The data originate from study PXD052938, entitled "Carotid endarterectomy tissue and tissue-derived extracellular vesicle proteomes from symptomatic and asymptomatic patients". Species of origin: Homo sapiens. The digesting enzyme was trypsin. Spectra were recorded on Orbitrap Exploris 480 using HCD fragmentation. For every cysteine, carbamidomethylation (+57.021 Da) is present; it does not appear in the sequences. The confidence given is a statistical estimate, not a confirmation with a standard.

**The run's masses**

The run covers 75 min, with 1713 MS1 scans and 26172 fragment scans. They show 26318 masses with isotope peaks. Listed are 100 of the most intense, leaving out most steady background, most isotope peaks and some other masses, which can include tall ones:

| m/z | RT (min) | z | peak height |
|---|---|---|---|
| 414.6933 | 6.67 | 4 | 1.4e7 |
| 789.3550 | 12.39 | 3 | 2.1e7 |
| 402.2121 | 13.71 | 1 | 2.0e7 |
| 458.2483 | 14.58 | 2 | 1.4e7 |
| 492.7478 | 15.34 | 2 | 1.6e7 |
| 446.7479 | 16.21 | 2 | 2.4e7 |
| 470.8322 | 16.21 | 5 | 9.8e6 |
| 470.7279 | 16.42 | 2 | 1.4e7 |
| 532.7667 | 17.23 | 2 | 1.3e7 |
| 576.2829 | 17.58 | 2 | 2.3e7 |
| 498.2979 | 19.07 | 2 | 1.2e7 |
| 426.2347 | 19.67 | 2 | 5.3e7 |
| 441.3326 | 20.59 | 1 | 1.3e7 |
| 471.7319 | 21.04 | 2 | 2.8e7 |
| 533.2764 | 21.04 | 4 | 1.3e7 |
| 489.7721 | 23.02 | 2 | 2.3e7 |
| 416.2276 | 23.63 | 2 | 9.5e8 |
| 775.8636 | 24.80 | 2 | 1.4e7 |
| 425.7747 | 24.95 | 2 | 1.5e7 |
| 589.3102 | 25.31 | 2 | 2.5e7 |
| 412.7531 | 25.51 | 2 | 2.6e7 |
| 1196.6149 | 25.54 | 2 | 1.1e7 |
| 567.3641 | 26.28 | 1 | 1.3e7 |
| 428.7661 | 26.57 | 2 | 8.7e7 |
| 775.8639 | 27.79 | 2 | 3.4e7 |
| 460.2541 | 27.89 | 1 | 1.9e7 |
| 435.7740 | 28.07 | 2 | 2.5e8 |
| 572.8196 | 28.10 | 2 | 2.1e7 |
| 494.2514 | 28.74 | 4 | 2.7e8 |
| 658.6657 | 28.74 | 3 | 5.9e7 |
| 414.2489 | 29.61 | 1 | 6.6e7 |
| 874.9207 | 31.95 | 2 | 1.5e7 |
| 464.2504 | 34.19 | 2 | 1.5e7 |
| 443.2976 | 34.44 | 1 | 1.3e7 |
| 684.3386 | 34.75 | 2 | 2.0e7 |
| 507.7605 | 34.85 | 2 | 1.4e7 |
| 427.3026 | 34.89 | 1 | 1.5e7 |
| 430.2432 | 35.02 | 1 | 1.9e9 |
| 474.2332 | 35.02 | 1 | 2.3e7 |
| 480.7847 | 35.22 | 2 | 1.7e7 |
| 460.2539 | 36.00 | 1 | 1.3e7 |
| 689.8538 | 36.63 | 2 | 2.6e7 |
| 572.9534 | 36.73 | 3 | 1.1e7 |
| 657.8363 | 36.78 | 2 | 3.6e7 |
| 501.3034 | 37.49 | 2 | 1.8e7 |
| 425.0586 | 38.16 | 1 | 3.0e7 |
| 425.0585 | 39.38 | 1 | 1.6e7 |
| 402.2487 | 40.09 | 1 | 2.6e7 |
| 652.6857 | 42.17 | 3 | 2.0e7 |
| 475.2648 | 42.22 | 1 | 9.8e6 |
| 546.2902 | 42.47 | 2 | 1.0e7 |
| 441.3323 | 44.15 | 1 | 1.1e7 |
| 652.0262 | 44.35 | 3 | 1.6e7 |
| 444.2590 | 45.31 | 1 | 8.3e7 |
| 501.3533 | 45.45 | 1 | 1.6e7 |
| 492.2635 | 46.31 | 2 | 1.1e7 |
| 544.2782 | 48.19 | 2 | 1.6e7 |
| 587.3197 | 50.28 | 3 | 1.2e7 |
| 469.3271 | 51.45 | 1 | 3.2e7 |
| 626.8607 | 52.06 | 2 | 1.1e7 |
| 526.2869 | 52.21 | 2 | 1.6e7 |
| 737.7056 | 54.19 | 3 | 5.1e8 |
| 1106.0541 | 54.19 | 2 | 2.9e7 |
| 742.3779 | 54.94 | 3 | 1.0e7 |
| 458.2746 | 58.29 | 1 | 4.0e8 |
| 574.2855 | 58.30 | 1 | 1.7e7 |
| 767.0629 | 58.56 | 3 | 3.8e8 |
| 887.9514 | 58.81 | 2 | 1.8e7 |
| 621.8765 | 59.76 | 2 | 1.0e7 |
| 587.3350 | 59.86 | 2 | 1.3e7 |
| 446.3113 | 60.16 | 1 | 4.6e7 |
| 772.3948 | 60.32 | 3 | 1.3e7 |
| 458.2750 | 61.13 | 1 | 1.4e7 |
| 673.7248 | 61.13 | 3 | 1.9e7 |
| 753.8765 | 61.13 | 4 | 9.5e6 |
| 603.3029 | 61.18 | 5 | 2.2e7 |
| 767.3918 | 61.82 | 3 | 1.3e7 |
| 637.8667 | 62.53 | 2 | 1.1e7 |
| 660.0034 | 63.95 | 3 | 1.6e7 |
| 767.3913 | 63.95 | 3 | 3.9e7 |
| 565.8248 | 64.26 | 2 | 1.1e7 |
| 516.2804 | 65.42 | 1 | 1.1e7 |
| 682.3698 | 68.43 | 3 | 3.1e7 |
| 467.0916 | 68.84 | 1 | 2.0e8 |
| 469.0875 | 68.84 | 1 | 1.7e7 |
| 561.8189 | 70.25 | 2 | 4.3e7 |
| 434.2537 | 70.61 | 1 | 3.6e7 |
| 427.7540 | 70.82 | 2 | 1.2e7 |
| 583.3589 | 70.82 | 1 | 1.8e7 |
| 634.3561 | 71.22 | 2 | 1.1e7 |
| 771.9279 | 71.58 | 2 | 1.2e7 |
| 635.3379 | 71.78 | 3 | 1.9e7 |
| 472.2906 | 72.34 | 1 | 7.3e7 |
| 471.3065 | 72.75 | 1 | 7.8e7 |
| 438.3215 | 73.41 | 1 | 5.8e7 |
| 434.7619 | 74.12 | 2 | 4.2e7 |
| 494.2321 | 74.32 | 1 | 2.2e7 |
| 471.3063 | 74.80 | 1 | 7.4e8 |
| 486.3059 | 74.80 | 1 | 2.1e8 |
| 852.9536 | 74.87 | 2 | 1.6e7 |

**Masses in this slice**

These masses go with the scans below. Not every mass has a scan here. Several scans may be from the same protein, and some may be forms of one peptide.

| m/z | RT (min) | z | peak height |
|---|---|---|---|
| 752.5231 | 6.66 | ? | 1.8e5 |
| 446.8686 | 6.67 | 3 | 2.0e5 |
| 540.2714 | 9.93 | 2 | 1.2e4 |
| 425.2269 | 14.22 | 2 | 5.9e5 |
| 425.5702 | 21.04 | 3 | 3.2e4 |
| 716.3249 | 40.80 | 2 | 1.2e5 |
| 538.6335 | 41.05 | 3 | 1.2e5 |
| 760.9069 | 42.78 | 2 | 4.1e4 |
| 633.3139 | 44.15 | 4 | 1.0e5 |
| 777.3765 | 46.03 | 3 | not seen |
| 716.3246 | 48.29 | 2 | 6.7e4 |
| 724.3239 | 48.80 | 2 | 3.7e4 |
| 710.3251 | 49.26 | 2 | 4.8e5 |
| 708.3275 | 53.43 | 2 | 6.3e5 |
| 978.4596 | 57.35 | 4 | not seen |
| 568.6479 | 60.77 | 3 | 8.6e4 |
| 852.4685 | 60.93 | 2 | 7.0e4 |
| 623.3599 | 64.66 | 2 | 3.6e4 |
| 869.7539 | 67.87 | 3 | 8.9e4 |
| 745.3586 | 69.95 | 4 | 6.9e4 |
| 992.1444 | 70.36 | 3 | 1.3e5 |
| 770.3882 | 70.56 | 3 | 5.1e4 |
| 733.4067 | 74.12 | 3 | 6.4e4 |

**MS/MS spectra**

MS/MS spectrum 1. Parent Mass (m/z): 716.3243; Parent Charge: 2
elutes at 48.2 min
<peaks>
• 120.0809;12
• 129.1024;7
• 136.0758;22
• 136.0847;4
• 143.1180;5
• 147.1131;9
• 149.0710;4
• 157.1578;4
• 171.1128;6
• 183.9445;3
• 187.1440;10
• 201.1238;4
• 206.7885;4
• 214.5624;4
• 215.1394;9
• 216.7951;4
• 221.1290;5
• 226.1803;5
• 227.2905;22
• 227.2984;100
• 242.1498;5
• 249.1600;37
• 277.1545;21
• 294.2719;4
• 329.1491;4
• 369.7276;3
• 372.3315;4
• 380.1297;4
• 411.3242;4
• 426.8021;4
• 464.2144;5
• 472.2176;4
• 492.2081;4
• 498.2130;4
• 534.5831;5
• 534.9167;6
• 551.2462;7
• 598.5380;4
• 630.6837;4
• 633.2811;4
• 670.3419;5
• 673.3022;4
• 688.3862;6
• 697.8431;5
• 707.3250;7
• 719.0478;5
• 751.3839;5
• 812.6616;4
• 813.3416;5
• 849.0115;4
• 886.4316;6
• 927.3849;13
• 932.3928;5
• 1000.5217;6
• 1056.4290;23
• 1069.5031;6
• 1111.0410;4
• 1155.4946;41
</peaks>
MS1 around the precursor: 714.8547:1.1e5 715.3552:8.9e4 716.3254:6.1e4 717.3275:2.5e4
Peptide call: IYVENDFSW(+15.99)DK
Conf.: likely
Next best: -
Interpreted peaks:
imm F	120.0809
y(1)-H2O	129.1024
imm Y	136.0758
y(1)	147.1131
a(2)	249.1600
b(2)	277.1545
y(3)	464.2144
y(4)	551.2462
prec-H2O++	707.3250
y(6)	813.3416
y(7)	927.3849
y(8)	1056.4290
y(9)	1155.4946

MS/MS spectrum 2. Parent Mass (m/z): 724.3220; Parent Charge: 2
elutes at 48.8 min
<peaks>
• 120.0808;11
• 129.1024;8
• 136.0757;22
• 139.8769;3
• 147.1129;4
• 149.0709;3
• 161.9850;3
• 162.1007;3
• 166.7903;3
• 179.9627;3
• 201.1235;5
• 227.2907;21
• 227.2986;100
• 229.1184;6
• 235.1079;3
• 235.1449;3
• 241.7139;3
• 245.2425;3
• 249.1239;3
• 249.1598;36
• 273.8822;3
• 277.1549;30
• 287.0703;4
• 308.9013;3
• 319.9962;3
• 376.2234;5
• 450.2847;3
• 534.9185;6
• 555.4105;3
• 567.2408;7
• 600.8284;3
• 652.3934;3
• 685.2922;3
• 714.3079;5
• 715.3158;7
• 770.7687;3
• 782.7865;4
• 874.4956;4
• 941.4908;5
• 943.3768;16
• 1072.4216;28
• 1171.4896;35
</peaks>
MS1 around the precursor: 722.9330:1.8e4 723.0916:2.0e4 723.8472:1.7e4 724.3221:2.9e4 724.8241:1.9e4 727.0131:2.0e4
Peptide call: IYVENDFSW(+31.99)DK
Conf.: very likely
Next best: -
Interpreted peaks:
imm F	120.0808
y(1)-H2O	129.1024
imm Y	136.0757
y(1)	147.1129
int(VE-CO)	201.1235
int(VE)	229.1184
int(FS)	235.1079
a(2)	249.1598
b(2)	277.1549
b(3)	376.2234
y(4)	567.2408
y(5)	714.3079
prec-H2O++	715.3158
y(7)	943.3768
y(8)	1072.4216
y(9)	1171.4896

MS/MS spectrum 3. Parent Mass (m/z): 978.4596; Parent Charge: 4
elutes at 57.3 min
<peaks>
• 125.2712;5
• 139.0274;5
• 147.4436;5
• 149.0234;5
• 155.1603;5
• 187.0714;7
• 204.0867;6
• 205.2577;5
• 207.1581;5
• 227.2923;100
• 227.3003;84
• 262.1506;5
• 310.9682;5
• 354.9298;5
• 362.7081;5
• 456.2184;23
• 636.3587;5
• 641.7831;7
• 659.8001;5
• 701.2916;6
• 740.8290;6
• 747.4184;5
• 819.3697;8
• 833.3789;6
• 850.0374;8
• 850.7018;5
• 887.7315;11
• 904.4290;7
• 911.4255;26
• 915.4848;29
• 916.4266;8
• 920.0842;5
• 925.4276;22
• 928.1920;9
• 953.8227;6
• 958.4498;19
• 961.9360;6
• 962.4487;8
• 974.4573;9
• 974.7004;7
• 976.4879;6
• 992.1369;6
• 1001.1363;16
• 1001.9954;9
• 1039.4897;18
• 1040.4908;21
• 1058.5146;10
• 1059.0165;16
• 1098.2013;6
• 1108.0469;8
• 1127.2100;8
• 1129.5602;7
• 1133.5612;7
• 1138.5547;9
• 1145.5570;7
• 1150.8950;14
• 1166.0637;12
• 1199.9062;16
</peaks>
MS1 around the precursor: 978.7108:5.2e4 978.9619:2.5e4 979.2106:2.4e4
Peptide call: GEQM(+15.99)ASYFGHSVAVTDVNGDGRHDLLVGAPLYM(+15.99)ESR
Conf.: very likely
Next best: -
Interpreted peaks:
b(2)	187.0714
y(2)	262.1506
y(7)++	456.2184
y(5)	701.2916
b(14)++	740.8290
y(7)	911.4255
y(9)	1039.4897
y(9) M+1	1040.4908
y(19)++	1058.5146
y(19)++ M+1	1059.0165
y(20)++	1108.0469
y(10)	1138.5547

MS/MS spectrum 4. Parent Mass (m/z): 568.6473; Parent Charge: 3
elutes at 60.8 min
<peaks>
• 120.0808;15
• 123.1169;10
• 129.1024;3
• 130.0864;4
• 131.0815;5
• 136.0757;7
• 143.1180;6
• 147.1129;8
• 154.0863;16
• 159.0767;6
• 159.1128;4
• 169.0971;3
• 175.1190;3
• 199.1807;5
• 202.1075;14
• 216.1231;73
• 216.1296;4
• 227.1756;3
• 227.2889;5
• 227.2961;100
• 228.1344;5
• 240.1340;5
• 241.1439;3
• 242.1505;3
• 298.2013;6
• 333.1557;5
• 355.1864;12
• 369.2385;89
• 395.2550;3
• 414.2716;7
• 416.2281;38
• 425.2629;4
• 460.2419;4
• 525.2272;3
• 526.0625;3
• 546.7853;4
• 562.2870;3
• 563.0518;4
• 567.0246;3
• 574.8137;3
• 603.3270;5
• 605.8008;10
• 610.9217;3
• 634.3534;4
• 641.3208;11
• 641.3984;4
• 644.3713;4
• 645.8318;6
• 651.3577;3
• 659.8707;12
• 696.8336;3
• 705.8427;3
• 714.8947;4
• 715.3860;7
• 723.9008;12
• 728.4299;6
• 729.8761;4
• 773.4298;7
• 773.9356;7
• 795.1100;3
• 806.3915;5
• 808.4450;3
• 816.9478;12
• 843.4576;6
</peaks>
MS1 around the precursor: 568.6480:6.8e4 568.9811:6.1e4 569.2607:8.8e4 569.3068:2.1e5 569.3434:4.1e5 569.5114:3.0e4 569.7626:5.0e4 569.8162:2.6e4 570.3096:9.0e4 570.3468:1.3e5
Peptide call: ASVQLLVQDSLNPAVK, carrying a sodium ion in place of a proton (+21.982 Da) at an undetermined site
Conf.: very likely
Next best: -
Interpreted peaks:
y(1)-H2O	129.1024
y(1)-NH3	130.0864
a(2)	131.0815
y(1)	147.1129
b(2)	159.0767
y(3)++	159.1128
b(3)-H2O	240.1340
y(4)	414.2716
y(10)++	546.7853
y(11)++	603.3270
y(6)	641.3984
y(12)-NH3++	651.3577
y(12)++	659.8707
y(13)-H2O++	714.8947
y(13)-NH3++	715.3860
y(13)++	723.9008
y(7)	728.4299
y(14)++	773.4298
y(14)++ M+1	773.9356
y(15)++	816.9478

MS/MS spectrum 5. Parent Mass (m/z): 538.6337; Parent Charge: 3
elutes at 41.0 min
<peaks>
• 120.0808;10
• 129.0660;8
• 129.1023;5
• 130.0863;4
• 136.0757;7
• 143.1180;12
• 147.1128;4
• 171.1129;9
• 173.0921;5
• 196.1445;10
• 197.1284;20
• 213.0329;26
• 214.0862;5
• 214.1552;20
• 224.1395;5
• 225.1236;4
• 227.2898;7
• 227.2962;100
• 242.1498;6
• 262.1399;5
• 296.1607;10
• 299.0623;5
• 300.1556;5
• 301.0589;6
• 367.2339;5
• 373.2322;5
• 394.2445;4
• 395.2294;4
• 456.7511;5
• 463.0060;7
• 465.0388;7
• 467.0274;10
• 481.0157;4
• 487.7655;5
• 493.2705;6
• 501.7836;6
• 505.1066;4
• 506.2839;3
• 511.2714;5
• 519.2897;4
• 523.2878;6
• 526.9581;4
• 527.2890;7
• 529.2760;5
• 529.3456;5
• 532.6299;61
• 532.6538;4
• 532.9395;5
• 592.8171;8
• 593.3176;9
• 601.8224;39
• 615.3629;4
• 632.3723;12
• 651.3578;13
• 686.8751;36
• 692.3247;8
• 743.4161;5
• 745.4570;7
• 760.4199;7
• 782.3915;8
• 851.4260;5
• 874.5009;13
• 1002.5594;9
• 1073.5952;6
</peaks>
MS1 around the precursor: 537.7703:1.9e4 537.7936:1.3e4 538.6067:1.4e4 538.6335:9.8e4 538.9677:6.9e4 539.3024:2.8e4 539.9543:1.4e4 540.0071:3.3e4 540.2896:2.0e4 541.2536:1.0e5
Peptide call: QIAVEAQEILRTDK
Conf.: near certain
Next best: -
Interpreted peaks:
y(1)-H2O	129.1023
y(1)-NH3	130.0863
int(AV-CO)	143.1180
y(1)	147.1128
int(AV)	171.1129
y(3)-H2O++	173.0921
a(2)	214.1552
b(2)-H2O	224.1395
b(2)-NH3	225.1236
b(2)	242.1498
y(2)	262.1399
b(3)-NH3	296.1607
int(AVE)	300.1556
y(6)++	373.2322
b(4)-H2O	394.2445
b(4)-NH3	395.2294
y(8)-NH3++	493.2705
y(8)++	501.7836
y(4)	519.2897
b(5)-H2O	523.2878
prec-H2O+++	532.6299
y(10)-H2O++	592.8171
y(10)-H2O++ M+1	593.3176
y(10)++	601.8224
y(5)	632.3723
y(11)++	651.3578
y(12)++	686.8751
y(13)++	743.4161
y(6)	745.4570
b(8)-H2O	851.4260
y(7)	874.5009
y(8)	1002.5594
y(9)	1073.5952

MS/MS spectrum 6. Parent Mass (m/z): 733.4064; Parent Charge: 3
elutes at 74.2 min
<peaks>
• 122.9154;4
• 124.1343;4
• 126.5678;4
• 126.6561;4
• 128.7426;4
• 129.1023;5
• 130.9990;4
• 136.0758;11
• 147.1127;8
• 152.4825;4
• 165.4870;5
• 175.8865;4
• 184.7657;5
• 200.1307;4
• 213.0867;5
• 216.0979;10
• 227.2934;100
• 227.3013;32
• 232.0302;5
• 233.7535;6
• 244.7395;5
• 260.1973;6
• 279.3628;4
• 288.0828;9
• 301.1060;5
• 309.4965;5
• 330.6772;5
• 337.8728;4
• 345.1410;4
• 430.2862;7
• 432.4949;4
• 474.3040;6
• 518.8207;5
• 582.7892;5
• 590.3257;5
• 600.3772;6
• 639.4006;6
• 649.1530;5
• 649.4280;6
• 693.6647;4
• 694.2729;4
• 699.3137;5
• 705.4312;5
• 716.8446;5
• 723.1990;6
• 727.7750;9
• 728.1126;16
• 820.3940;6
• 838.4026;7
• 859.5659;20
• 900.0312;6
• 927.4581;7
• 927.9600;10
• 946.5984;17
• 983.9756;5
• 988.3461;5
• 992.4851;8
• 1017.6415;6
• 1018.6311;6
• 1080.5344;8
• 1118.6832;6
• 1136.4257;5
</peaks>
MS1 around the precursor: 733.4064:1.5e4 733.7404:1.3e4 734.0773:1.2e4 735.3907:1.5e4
Peptide call: DN(+0.98)GIRPPSLETASPLYLLLK
Conf.: toss-up
Next best: -
Interpreted peaks:
y(1)-H2O	129.1023
imm Y	136.0758
y(1)	147.1127
y(2)	260.1973
b(3)	288.0828
y(7)++	430.2862
int(PLYLL)	600.3772
y(5)	649.4280
b(8)-H2O	820.3940
b(8)	838.4026
y(7)	859.5659
y(8)	946.5984
y(9)	1017.6415
b(10)	1080.5344
y(10)	1118.6832

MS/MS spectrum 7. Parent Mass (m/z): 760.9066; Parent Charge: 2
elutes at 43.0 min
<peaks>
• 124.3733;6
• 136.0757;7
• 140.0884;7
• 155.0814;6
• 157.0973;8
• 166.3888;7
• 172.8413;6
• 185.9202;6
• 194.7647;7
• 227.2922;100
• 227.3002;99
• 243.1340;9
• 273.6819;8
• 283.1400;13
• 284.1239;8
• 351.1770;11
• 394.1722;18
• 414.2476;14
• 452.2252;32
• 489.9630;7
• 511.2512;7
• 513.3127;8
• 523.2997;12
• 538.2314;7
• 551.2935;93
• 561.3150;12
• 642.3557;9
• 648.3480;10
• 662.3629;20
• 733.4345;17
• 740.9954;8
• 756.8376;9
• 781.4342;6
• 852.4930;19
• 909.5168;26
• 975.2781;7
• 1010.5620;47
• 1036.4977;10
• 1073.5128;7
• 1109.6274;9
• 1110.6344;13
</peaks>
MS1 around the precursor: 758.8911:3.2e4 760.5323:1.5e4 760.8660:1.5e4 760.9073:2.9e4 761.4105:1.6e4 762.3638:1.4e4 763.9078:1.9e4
Peptide call: EGPQVTGPIEVPAAR
Conf.: near certain
Next best: -
Interpreted peaks:
int(GPQ)	283.1400
b(3)	284.1239
b(4)-H2O	394.1722
y(4)	414.2476
b(5)	511.2512
y(5)	513.3127
y(6)	642.3557
y(8)	852.4930
y(9)	909.5168
y(10)	1010.5620
y(11)	1109.6274

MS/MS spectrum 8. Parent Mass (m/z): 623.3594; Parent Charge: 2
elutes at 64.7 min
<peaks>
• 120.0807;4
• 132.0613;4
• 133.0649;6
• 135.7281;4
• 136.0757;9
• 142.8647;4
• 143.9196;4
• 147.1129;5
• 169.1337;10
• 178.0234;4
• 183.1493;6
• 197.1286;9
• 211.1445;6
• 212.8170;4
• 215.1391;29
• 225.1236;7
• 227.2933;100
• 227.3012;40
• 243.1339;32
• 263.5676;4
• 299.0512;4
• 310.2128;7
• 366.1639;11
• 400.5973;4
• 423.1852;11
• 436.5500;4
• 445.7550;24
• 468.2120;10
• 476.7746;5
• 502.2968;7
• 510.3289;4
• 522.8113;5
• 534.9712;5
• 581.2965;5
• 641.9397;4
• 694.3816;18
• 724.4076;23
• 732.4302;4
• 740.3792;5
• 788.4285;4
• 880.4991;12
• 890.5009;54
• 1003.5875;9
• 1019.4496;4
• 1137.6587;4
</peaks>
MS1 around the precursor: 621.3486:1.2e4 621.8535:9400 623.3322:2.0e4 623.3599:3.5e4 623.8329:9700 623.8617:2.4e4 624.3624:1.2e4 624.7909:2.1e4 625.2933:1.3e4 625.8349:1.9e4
Peptide call: ELLPVLISAM(+31.99)K
Conf.: very likely
Next best: -
Interpreted peaks:
y(1)	147.1129
a(2)	215.1391
b(2)-H2O	225.1236
b(2)	243.1339
int(LPV)	310.2128
y(8)++	445.7550
y(4)	468.2120
y(9)++	502.2968
int(PVLIS)	510.3289
y(5)	581.2965
y(6)	694.3816
y(8)	890.5009
y(9)	1003.5875

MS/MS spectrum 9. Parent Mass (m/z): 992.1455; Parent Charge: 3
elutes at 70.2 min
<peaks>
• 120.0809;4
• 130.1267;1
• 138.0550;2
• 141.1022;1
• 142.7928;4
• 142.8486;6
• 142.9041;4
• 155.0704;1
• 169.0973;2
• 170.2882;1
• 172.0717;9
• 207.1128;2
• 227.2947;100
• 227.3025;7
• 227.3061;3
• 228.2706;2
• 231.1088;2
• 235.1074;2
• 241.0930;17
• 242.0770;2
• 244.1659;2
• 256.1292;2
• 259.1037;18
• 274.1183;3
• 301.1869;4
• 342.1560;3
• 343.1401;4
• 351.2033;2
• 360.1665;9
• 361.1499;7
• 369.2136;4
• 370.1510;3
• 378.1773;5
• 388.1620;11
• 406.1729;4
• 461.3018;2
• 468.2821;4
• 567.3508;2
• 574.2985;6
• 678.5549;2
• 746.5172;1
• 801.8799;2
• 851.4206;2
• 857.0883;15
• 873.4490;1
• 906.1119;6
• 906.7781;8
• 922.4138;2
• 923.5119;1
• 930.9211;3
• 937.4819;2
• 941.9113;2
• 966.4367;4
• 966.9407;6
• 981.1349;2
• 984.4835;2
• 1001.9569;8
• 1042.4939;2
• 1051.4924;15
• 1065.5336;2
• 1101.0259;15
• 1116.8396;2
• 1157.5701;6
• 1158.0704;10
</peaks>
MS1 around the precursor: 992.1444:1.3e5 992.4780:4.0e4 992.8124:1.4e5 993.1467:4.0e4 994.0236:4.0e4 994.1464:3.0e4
Peptide call: GNSFPASLVVAAEEGEREQNSLDSWGPK
Conf.: very likely
Next best: -
Interpreted peaks:
imm F	120.0809
b(2)	172.0717
a(3)	231.1088
b(3)-H2O	241.0930
b(3)-NH3	242.0770
y(2)	244.1659
int(PAS)	256.1292
b(3)	259.1037
y(3)	301.1869
int(PASL)	369.2136
a(4)	378.1773
b(4)-H2O	388.1620
b(4)	406.1729
int(PASLV)	468.2821
int(PASLVV)	567.3508
y(5)	574.2985
y(14)++	801.8799
b(9)	873.4490
y(25)+++	906.1119
y(16)-NH3++	922.4138
y(16)++	930.9211
y(17)++	966.4367
y(17)++ M+1	966.9407
y(18)++	1001.9569
y(19)-H2O++	1042.4939
y(19)++	1051.4924
y(20)++	1101.0259
y(21)++	1157.5701
y(21)++ M+1	1158.0704

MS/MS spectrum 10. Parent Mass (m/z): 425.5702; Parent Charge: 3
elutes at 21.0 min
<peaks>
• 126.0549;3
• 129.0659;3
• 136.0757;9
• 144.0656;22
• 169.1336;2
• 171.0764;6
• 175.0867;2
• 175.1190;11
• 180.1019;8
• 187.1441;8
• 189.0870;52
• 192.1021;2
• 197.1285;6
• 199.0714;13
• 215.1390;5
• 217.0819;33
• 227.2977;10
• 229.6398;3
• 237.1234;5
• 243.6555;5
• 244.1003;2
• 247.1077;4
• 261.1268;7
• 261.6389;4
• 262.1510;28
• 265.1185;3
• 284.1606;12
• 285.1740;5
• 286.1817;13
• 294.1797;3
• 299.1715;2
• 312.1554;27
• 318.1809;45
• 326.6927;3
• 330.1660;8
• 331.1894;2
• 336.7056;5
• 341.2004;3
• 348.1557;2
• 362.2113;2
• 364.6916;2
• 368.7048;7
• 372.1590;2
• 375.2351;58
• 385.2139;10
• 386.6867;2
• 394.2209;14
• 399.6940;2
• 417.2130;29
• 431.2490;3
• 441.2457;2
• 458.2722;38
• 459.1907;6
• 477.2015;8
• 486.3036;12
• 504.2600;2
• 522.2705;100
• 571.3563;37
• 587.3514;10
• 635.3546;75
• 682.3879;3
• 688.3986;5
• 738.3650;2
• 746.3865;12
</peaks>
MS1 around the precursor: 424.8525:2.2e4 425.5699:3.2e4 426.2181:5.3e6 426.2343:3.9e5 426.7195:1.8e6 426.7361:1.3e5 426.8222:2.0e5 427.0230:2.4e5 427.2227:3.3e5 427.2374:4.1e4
Peptide call: none found

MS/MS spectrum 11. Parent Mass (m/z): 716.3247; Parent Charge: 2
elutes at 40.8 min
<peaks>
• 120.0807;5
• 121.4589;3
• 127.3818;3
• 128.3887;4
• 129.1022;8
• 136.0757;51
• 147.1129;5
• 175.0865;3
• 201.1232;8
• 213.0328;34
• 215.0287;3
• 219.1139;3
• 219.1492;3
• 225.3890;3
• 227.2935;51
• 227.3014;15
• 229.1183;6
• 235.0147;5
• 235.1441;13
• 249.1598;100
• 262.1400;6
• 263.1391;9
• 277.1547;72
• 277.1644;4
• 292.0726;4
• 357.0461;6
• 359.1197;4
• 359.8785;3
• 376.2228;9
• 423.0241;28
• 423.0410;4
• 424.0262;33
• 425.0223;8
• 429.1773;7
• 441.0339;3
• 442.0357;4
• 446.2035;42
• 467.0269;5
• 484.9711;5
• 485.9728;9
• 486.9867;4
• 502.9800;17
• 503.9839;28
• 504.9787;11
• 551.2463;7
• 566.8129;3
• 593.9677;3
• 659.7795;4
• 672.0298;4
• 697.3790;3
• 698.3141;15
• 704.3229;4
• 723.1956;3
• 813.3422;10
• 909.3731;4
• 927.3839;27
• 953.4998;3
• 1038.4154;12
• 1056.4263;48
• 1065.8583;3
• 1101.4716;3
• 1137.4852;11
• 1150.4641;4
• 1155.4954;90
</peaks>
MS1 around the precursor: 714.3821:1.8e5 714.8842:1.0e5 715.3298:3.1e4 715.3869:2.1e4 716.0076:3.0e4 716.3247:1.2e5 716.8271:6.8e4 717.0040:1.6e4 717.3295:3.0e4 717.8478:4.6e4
Against scan 2, this peptide measures about 15.99 Da lighter. Recurring here: scan 2's b(2), b(3) and y(1). Moved by the same mass: scan 2's y(4) to 551.2463, y(5) to 698.3141, y(7) to 927.3839, y(8) to 1056.4263, y(9) to 1155.4954.
Peptide call: IYVENDFSW(+15.99)DK
Conf.: likely
Next best: -
Interpreted peaks:
imm F	120.0807
y(1)-H2O	129.1022
imm Y	136.0757
y(1)	147.1129
int(VE-CO)	201.1232
int(VE)	229.1183
int(YV-CO)	235.1441
a(2)	249.1598
y(2)	262.1400
int(YV)	263.1391
b(2)	277.1547
int(END)	359.1197
b(3)	376.2228
y(3)-H2O	446.2035
y(4)	551.2463
y(10)++	659.7795
y(5)	698.3141
y(6)	813.3422
y(7)-H2O	909.3731
y(7)	927.3839
y(8)-H2O	1038.4154
y(8)	1056.4263
y(9)-H2O	1137.4852
y(9)	1155.4954

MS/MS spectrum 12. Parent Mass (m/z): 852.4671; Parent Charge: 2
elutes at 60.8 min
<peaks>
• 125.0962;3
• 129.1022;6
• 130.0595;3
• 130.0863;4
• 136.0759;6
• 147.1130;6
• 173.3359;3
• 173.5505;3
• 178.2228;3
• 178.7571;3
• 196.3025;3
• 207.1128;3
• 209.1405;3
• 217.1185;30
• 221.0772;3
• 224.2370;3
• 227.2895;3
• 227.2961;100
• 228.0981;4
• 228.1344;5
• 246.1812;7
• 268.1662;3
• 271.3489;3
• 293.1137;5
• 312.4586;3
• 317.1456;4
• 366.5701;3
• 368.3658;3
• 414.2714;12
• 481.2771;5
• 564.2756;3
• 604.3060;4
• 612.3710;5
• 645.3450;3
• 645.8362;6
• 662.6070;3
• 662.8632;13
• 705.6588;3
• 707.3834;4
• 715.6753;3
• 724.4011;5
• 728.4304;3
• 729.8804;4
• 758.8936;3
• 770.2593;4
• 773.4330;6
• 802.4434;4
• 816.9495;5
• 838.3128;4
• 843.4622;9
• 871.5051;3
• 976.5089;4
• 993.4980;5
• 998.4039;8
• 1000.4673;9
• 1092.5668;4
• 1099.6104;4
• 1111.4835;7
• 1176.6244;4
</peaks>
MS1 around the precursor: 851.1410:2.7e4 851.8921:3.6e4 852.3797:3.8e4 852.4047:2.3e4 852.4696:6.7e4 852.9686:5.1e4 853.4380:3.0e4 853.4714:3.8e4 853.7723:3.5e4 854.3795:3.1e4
Same neutral mass as scan 4, in a different charge state and at about the same time. Shared peaks include that scan's y(1), y(4), y(7), y(14)++ and y(15)++.
Peptide call: ASVQLLVQDSLNPAVK with a sodium ion in place of a proton (+21.982 Da) (unlocalised)
Conf.: very likely
Next best: -
Interpreted peaks:
y(1)-H2O	129.1022
y(1)-NH3	130.0863
y(1)	147.1130
y(2)	246.1812
int(PAV)	268.1662
y(4)	414.2714
b(5)-H2O	481.2771
b(6)	612.3710
y(7)	728.4304
y(14)++	773.4330
y(15)++	816.9495
prec-H2O++	843.4622
b(9)	976.5089
y(9)	993.4980
y(10)	1092.5668
b(11)	1176.6244

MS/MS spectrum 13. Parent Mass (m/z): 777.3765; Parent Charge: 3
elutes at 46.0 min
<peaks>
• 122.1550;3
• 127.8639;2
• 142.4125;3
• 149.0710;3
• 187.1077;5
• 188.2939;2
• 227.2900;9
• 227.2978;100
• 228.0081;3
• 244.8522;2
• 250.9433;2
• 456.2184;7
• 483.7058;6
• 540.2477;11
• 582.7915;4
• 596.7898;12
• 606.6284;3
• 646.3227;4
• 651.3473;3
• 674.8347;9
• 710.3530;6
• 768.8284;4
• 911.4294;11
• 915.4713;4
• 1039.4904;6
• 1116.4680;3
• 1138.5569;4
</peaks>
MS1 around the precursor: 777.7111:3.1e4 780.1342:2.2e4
Relative to scan 3, this peptide measures about 1580.70 Da lighter. The peaks in common include scan 3's y(7), y(7)++, y(9) and y(10).
Peptide call: DVNGDGRHDLLVGAPLYM(+15.99)ESR
Conf.: likely
Next best: DVNGDGRHDLLVGAP(+15.99)LYMESR [long shot]
Interpreted peaks, assuming the first:
a(2)	187.1077
y(7)++	456.2184
b(9)++	483.7058
b(10)++	540.2477
b(11)++	596.7898
b(12)++	646.3227
b(13)++	674.8347
b(14)++	710.3530
y(7)	911.4294
y(16)++	915.4713
y(9)	1039.4904
y(10)	1138.5569

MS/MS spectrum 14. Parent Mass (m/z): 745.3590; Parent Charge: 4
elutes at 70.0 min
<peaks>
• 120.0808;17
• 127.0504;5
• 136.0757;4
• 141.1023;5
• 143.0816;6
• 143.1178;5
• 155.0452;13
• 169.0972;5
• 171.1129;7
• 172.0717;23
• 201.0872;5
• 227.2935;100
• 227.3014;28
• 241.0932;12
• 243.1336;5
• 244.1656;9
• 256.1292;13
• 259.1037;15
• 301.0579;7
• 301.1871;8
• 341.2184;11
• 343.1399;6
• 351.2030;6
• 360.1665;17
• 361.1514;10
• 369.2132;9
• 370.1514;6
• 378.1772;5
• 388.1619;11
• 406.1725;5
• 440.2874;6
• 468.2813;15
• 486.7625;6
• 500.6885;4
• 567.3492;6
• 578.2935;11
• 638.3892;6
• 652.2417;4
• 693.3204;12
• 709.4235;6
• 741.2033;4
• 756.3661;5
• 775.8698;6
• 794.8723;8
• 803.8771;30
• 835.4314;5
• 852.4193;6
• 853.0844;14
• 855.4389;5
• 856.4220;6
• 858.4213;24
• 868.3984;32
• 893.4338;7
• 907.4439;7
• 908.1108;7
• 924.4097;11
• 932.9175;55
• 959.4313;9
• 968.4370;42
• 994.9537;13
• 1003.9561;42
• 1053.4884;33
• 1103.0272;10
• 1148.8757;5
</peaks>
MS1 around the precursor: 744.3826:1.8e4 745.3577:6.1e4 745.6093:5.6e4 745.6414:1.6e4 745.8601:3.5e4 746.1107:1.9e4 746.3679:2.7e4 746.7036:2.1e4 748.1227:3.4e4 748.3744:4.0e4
Compared with scan 9, this peptide measures about 3.99 Da heavier. Shared peaks include that scan's b(2), b(3), b(4), y(2) and y(3). Shifted by that mass, divided by the ion's charge: that scan's y(5) to 578.2935, y(14)++ to 803.8771, y(16)++ to 932.9175, y(17)++ to 968.4370, y(18)++ to 1003.9561.
Peptide call: GNSFPASLVVAAEEGEREQNSLDSW(+3.99)GPK
Conf.: very likely
Next best: -
Interpreted peaks:
imm F	120.0808
int(PA-CO)	141.1023
int(AA)	143.0816
int(VA-CO)	143.1178
b(2)-NH3	155.0452
int(PA)	169.0972
int(VA)	171.1129
b(2)	172.0717
int(AE)	201.0872
b(3)-H2O	241.0932
y(2)	244.1656
int(PAS)	256.1292
b(3)	259.1037
y(3)	301.1871
int(VVAA)	341.2184
int(PASL)	369.2132
a(4)	378.1772
b(4)-H2O	388.1619
b(4)	406.1725
int(PASLV)	468.2813
int(PASLVV)	567.3492
y(5)	578.2935
y(6)	693.3204
b(8)-H2O	756.3661
y(14)-H2O++	794.8723
y(14)++	803.8771
b(9)-H2O	855.4389
b(9)-NH3	856.4220
y(24)+++	858.4213
y(15)++	868.3984
y(8)	893.4338
y(25)+++	907.4439
y(16)-NH3++	924.4097
y(16)++	932.9175
y(17)-H2O++	959.4313
y(17)++	968.4370
y(18)-H2O++	994.9537
y(18)++	1003.9561
y(19)++	1053.4884
y(20)++	1103.0272

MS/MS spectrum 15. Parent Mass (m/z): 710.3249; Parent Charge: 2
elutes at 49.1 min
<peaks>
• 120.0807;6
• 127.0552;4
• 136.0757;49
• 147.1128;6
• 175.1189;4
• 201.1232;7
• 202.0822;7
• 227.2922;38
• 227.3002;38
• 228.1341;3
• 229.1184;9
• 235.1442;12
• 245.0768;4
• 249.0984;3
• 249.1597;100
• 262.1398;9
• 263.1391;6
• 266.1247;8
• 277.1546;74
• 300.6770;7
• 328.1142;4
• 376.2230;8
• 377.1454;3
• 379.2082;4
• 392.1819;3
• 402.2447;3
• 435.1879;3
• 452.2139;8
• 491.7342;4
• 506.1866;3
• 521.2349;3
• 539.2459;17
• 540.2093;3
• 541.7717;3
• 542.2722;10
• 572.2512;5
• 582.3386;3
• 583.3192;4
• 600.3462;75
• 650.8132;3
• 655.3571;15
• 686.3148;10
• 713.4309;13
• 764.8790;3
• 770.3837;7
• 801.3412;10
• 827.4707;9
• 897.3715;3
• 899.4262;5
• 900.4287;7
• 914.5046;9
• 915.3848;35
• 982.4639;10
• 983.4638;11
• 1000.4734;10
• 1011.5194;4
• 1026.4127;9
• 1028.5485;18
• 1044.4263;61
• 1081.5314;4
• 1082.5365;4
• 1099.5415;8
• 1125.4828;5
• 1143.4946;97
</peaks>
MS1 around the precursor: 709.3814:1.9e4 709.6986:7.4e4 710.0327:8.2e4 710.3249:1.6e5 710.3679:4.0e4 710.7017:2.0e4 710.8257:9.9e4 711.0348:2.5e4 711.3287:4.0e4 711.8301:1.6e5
Compared with scan 2, this peptide measures about 27.99 Da lighter. Shared peaks include scan 2's b(2), b(3) and y(1). Shifted by that mass: that scan's y(4) to 539.2459, y(5) to 686.3148, y(7) to 915.3848, y(8) to 1044.4263, y(9) to 1143.4946.
Peptide call: IYVENDFSW(+3.99)DK
Conf.: very likely
Next best: -
Interpreted peaks:
imm F	120.0807
imm Y	136.0757
y(1)	147.1128
int(VE-CO)	201.1232
int(VE)	229.1184
int(YV-CO)	235.1442
a(2)	249.1597
y(2)	262.1398
int(YV)	263.1391
b(2)	277.1546
b(3)	376.2230
int(NDF)	377.1454
int(YVE)	392.1819
y(3)-NH3	435.1879
y(3)	452.2139
int(ENDF)	506.1866
y(4)-H2O	521.2349
y(4)	539.2459
int(DFSW(+3.99))	540.2093
y(9)++	572.2512
y(5)	686.3148
y(6)	801.3412
y(7)-H2O	897.3715
y(7)	915.3848
y(8)-H2O	1026.4127
y(8)	1044.4263
y(9)-H2O	1125.4828
y(9)	1143.4946

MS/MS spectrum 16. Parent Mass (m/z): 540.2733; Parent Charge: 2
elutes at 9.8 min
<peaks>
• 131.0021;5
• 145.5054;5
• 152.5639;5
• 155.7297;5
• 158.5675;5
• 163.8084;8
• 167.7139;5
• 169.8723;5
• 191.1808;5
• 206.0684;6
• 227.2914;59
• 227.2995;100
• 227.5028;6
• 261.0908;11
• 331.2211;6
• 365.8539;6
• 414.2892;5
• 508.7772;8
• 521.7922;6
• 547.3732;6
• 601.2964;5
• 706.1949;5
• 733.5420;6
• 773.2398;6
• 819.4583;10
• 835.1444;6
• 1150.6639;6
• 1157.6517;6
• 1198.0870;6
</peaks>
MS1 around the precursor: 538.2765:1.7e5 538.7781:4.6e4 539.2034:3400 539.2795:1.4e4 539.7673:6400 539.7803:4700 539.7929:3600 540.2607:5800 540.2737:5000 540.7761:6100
Peptide call: no reliable match

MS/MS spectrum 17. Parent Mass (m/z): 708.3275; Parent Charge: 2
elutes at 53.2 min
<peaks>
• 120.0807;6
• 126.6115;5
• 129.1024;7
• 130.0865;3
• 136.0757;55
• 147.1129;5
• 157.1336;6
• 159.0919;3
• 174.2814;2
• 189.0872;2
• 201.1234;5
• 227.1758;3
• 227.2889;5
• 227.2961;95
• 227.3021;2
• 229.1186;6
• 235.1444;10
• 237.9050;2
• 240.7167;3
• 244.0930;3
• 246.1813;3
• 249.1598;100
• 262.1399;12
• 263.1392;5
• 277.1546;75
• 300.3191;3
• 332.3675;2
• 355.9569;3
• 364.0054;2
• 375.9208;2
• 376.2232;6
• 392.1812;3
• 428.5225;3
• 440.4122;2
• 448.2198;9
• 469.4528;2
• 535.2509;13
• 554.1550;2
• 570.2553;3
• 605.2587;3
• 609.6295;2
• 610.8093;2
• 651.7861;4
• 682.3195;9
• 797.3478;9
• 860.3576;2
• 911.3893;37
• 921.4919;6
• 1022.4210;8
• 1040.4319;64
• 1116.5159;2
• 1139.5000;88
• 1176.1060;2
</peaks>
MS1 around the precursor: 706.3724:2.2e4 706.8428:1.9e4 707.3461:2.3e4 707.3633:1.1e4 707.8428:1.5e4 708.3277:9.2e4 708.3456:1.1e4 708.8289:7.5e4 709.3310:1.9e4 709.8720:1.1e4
Relative to scan 15, this peptide measures about 3.99 Da lighter. Recurring here: scan 15's b(2), b(3), y(1) and y(2). Moved by the same mass: that scan's y(3) to 448.2198, y(4) to 535.2509, y(5) to 682.3195, y(6) to 797.3478, y(7) to 911.3893.
Peptide call: IYVENDFSWDK
Conf.: near certain
Next best: -
Interpreted peaks:
imm F	120.0807
y(1)-H2O	129.1024
y(1)-NH3	130.0865
imm Y	136.0757
y(1)	147.1129
imm W	159.0919
int(VE-CO)	201.1234
int(VE)	229.1186
int(YV-CO)	235.1444
int(EN)	244.0930
a(2)	249.1598
y(2)	262.1399
int(YV)	263.1392
b(2)	277.1546
b(3)	376.2232
int(YVE)	392.1812
y(3)	448.2198
y(4)	535.2509
y(9)++	570.2553
y(10)++	651.7861
y(5)	682.3195
y(6)	797.3478
y(7)	911.3893
y(8)-H2O	1022.4210
y(8)	1040.4319
y(9)	1139.5000

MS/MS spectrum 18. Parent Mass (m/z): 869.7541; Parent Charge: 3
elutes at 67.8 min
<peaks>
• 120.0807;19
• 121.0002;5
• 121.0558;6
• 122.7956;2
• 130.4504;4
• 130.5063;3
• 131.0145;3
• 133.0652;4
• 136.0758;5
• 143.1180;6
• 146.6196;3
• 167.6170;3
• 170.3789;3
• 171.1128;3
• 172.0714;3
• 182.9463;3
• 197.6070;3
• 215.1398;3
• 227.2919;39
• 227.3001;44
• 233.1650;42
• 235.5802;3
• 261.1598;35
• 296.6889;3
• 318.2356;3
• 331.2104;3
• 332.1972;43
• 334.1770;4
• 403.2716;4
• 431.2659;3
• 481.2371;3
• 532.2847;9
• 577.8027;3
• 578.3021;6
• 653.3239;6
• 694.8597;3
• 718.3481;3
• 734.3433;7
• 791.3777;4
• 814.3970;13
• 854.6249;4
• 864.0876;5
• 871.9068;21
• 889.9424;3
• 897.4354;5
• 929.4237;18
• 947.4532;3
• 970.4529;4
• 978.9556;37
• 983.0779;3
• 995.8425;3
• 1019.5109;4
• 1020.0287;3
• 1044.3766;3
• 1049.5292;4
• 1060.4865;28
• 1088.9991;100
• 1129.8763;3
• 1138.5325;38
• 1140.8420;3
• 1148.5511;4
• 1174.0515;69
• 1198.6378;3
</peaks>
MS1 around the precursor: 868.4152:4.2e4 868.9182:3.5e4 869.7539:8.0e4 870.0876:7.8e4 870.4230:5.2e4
Peptide call: FIAVGYVDDTQFVRFDSDAASQR
Conf.: very likely
Next best: -
Interpreted peaks:
imm F	120.0807
imm Y	136.0758
int(AV-CO)	143.1180
int(AV)	171.1128
a(2)	233.1650
b(2)	261.1598
b(3)	332.1972
a(4)	403.2716
b(4)	431.2659
y(5)	532.2847
y(7)	734.3433
y(14)++	814.3970
y(15)++	871.9068
y(16)++	929.4237
y(17)++	978.9556
y(18)++	1060.4865
y(19)++	1088.9991
y(20)++	1138.5325
y(21)++	1174.0515

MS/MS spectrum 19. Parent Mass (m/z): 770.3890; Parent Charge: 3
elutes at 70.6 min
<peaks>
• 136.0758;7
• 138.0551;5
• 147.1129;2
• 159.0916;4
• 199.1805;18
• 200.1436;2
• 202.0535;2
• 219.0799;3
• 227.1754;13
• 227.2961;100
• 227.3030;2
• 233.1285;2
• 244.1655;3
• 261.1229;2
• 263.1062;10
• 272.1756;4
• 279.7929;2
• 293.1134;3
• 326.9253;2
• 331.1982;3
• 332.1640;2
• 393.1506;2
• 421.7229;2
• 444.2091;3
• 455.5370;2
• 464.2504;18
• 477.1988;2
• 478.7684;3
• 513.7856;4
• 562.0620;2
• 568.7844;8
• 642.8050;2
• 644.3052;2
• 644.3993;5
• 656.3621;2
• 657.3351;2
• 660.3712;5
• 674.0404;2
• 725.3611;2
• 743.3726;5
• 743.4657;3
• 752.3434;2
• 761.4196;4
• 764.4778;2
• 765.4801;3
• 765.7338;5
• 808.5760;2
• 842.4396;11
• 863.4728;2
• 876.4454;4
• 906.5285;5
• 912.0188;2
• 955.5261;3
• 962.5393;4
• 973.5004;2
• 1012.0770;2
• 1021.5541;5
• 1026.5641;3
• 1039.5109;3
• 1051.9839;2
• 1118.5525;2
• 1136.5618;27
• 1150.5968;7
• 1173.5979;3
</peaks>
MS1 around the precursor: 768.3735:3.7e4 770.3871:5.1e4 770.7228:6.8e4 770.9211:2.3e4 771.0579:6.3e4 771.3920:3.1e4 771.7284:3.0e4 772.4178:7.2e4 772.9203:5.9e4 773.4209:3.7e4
Peptide call: WLDTQVVLAM(+15.99)PYDTPVPGYK
Conf.: near certain
Next best: -
Interpreted peaks:
imm Y	136.0758
y(1)	147.1129
imm W	159.0916
a(2)	272.1756
int(LAM(+15.99))	332.1640
int(DTQV)	444.2091
y(4)	464.2504
int(PYDT)	477.1988
y(10)++	568.7844
b(5)	644.3052
y(6)	660.3712
b(6)-H2O	725.3611
b(6)	743.3726
y(7)	761.4196
b(7)	842.4396
y(8)	876.4454
b(8)	955.5261
b(9)	1026.5641
y(9)	1039.5109
y(10)-H2O	1118.5525
y(10)	1136.5618
b(10)	1173.5979

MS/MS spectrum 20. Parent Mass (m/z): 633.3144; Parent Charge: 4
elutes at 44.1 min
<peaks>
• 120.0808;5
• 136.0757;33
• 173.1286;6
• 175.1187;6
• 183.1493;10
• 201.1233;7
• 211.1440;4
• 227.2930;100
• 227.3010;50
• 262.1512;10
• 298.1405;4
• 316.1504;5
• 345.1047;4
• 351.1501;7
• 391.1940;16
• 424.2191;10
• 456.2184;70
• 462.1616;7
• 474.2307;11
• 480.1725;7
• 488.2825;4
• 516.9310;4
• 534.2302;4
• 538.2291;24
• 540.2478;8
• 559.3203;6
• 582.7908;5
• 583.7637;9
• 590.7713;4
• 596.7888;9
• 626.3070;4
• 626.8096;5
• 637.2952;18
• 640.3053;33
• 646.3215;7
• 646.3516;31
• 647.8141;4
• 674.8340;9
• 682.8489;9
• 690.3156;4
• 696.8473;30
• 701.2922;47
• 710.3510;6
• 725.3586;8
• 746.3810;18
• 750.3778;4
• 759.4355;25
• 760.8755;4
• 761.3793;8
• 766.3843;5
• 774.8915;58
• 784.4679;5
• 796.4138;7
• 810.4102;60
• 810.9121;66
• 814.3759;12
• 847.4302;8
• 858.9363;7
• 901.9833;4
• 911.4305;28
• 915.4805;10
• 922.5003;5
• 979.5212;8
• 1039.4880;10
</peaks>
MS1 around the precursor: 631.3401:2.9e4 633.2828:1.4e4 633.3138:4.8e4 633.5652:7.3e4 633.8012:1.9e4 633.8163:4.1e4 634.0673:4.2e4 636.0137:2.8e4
Compared with scan 3, this peptide measures about 1380.58 Da lighter. The peaks in common include scan 3's y(2), y(5), y(7), y(7)++ and y(9).
Peptide call: VTDVNGDGRHDLLVGAPLYM(+15.99)ESR
Conf.: near certain
Next best: -
Interpreted peaks:
imm Y	136.0757
a(2)	173.1286
y(1)	175.1187
int(PL-CO)	183.1493
b(2)	201.1233
int(PL)	211.1440
y(2)	262.1512
b(3)-H2O	298.1405
b(3)	316.1504
y(5)++	351.1501
y(3)	391.1940
y(7)-CH4SO++	424.2191
y(7)++	456.2184
y(4)-CH4SO	474.2307
b(15)+++	516.9310
y(4)	538.2291
b(11)++	583.7637
y(5)-CH4SO	637.2952
b(12)++	640.3053
b(13)++	696.8473
y(5)	701.2922
b(14)++	746.3810
y(6)-CH4SO	750.3778
b(15)-NH3++	766.3843
b(15)++	774.8915
b(16)++	810.4102
b(16)++ M+1	810.9121
y(6)	814.3759
y(7)-CH4SO	847.4302
b(17)++	858.9363
y(7)	911.4305
b(18)++	915.4805
y(9)	1039.4880

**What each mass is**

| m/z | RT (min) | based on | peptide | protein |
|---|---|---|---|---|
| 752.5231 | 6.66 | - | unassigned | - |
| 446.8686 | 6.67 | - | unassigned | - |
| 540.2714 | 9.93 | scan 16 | unassigned | - |
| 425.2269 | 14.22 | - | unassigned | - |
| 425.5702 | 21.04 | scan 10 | unassigned | - |
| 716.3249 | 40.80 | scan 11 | IYVENDFSW(+15.99)DK (uncertain) | ITGA2B, if the peptide is right |
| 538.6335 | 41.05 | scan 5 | QIAVEAQEILRTDK | FLOT2 |
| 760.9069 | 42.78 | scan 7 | EGPQVTGPIEVPAAR | CRIP2 |
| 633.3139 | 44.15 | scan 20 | VTDVNGDGRHDLLVGAPLYM(+15.99)ESR | ITGA2B |
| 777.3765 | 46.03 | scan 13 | DVNGDGRHDLLVGAPLYM(+15.99)ESR (site uncertain) | ITGA2B |
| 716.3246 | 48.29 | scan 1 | IYVENDFSW(+15.99)DK (uncertain) | ITGA2B, if the peptide is right |
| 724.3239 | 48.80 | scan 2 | IYVENDFSW(+31.99)DK | ITGA2B |
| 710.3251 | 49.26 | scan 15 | IYVENDFSW(+3.99)DK | ITGA2B |
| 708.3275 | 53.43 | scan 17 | IYVENDFSWDK | ITGA2B |
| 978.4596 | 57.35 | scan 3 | GEQM(+15.99)ASYFGHSVAVTDVNGDGRHDLLVGAPLYM(+15.99)ESR | ITGA2B |
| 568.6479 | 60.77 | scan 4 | ASVQLLVQDSLNPAVK + a sodium ion in place of a proton (+21.982 Da) (site open) | ITGA2B |
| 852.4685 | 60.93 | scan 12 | ASVQLLVQDSLNPAVK with a sodium ion in place of a proton (+21.982 Da) (unlocalised) | ITGA2B |
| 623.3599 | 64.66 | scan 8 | ELLPVLISAM(+31.99)K | VCL |
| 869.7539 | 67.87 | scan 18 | FIAVGYVDDTQFVRFDSDAASQR | HLA-A |
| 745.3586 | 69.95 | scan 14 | GNSFPASLVVAAEEGEREQNSLDSW(+3.99)GPK | ITGA2B |
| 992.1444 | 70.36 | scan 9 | GNSFPASLVVAAEEGEREQNSLDSWGPK | ITGA2B |
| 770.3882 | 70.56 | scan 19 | WLDTQVVLAM(+15.99)PYDTPVPGYK | PYGB |
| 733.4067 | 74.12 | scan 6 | DN(+0.98)GIRPPSLETASPLYLLLK (only a guess) | EPB42, if the peptide is right |

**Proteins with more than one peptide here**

- Scans 2, 3, 4, 9, 12, 13, 14, 15, 17 and 20: 6 peptides of Integrin alpha-IIb (ITGA2B, P08514). These scans cover residues 185-195, 313-348, 487-502 and 783-810 of its 1039 residues. Scans 1 and 11 may belong here too.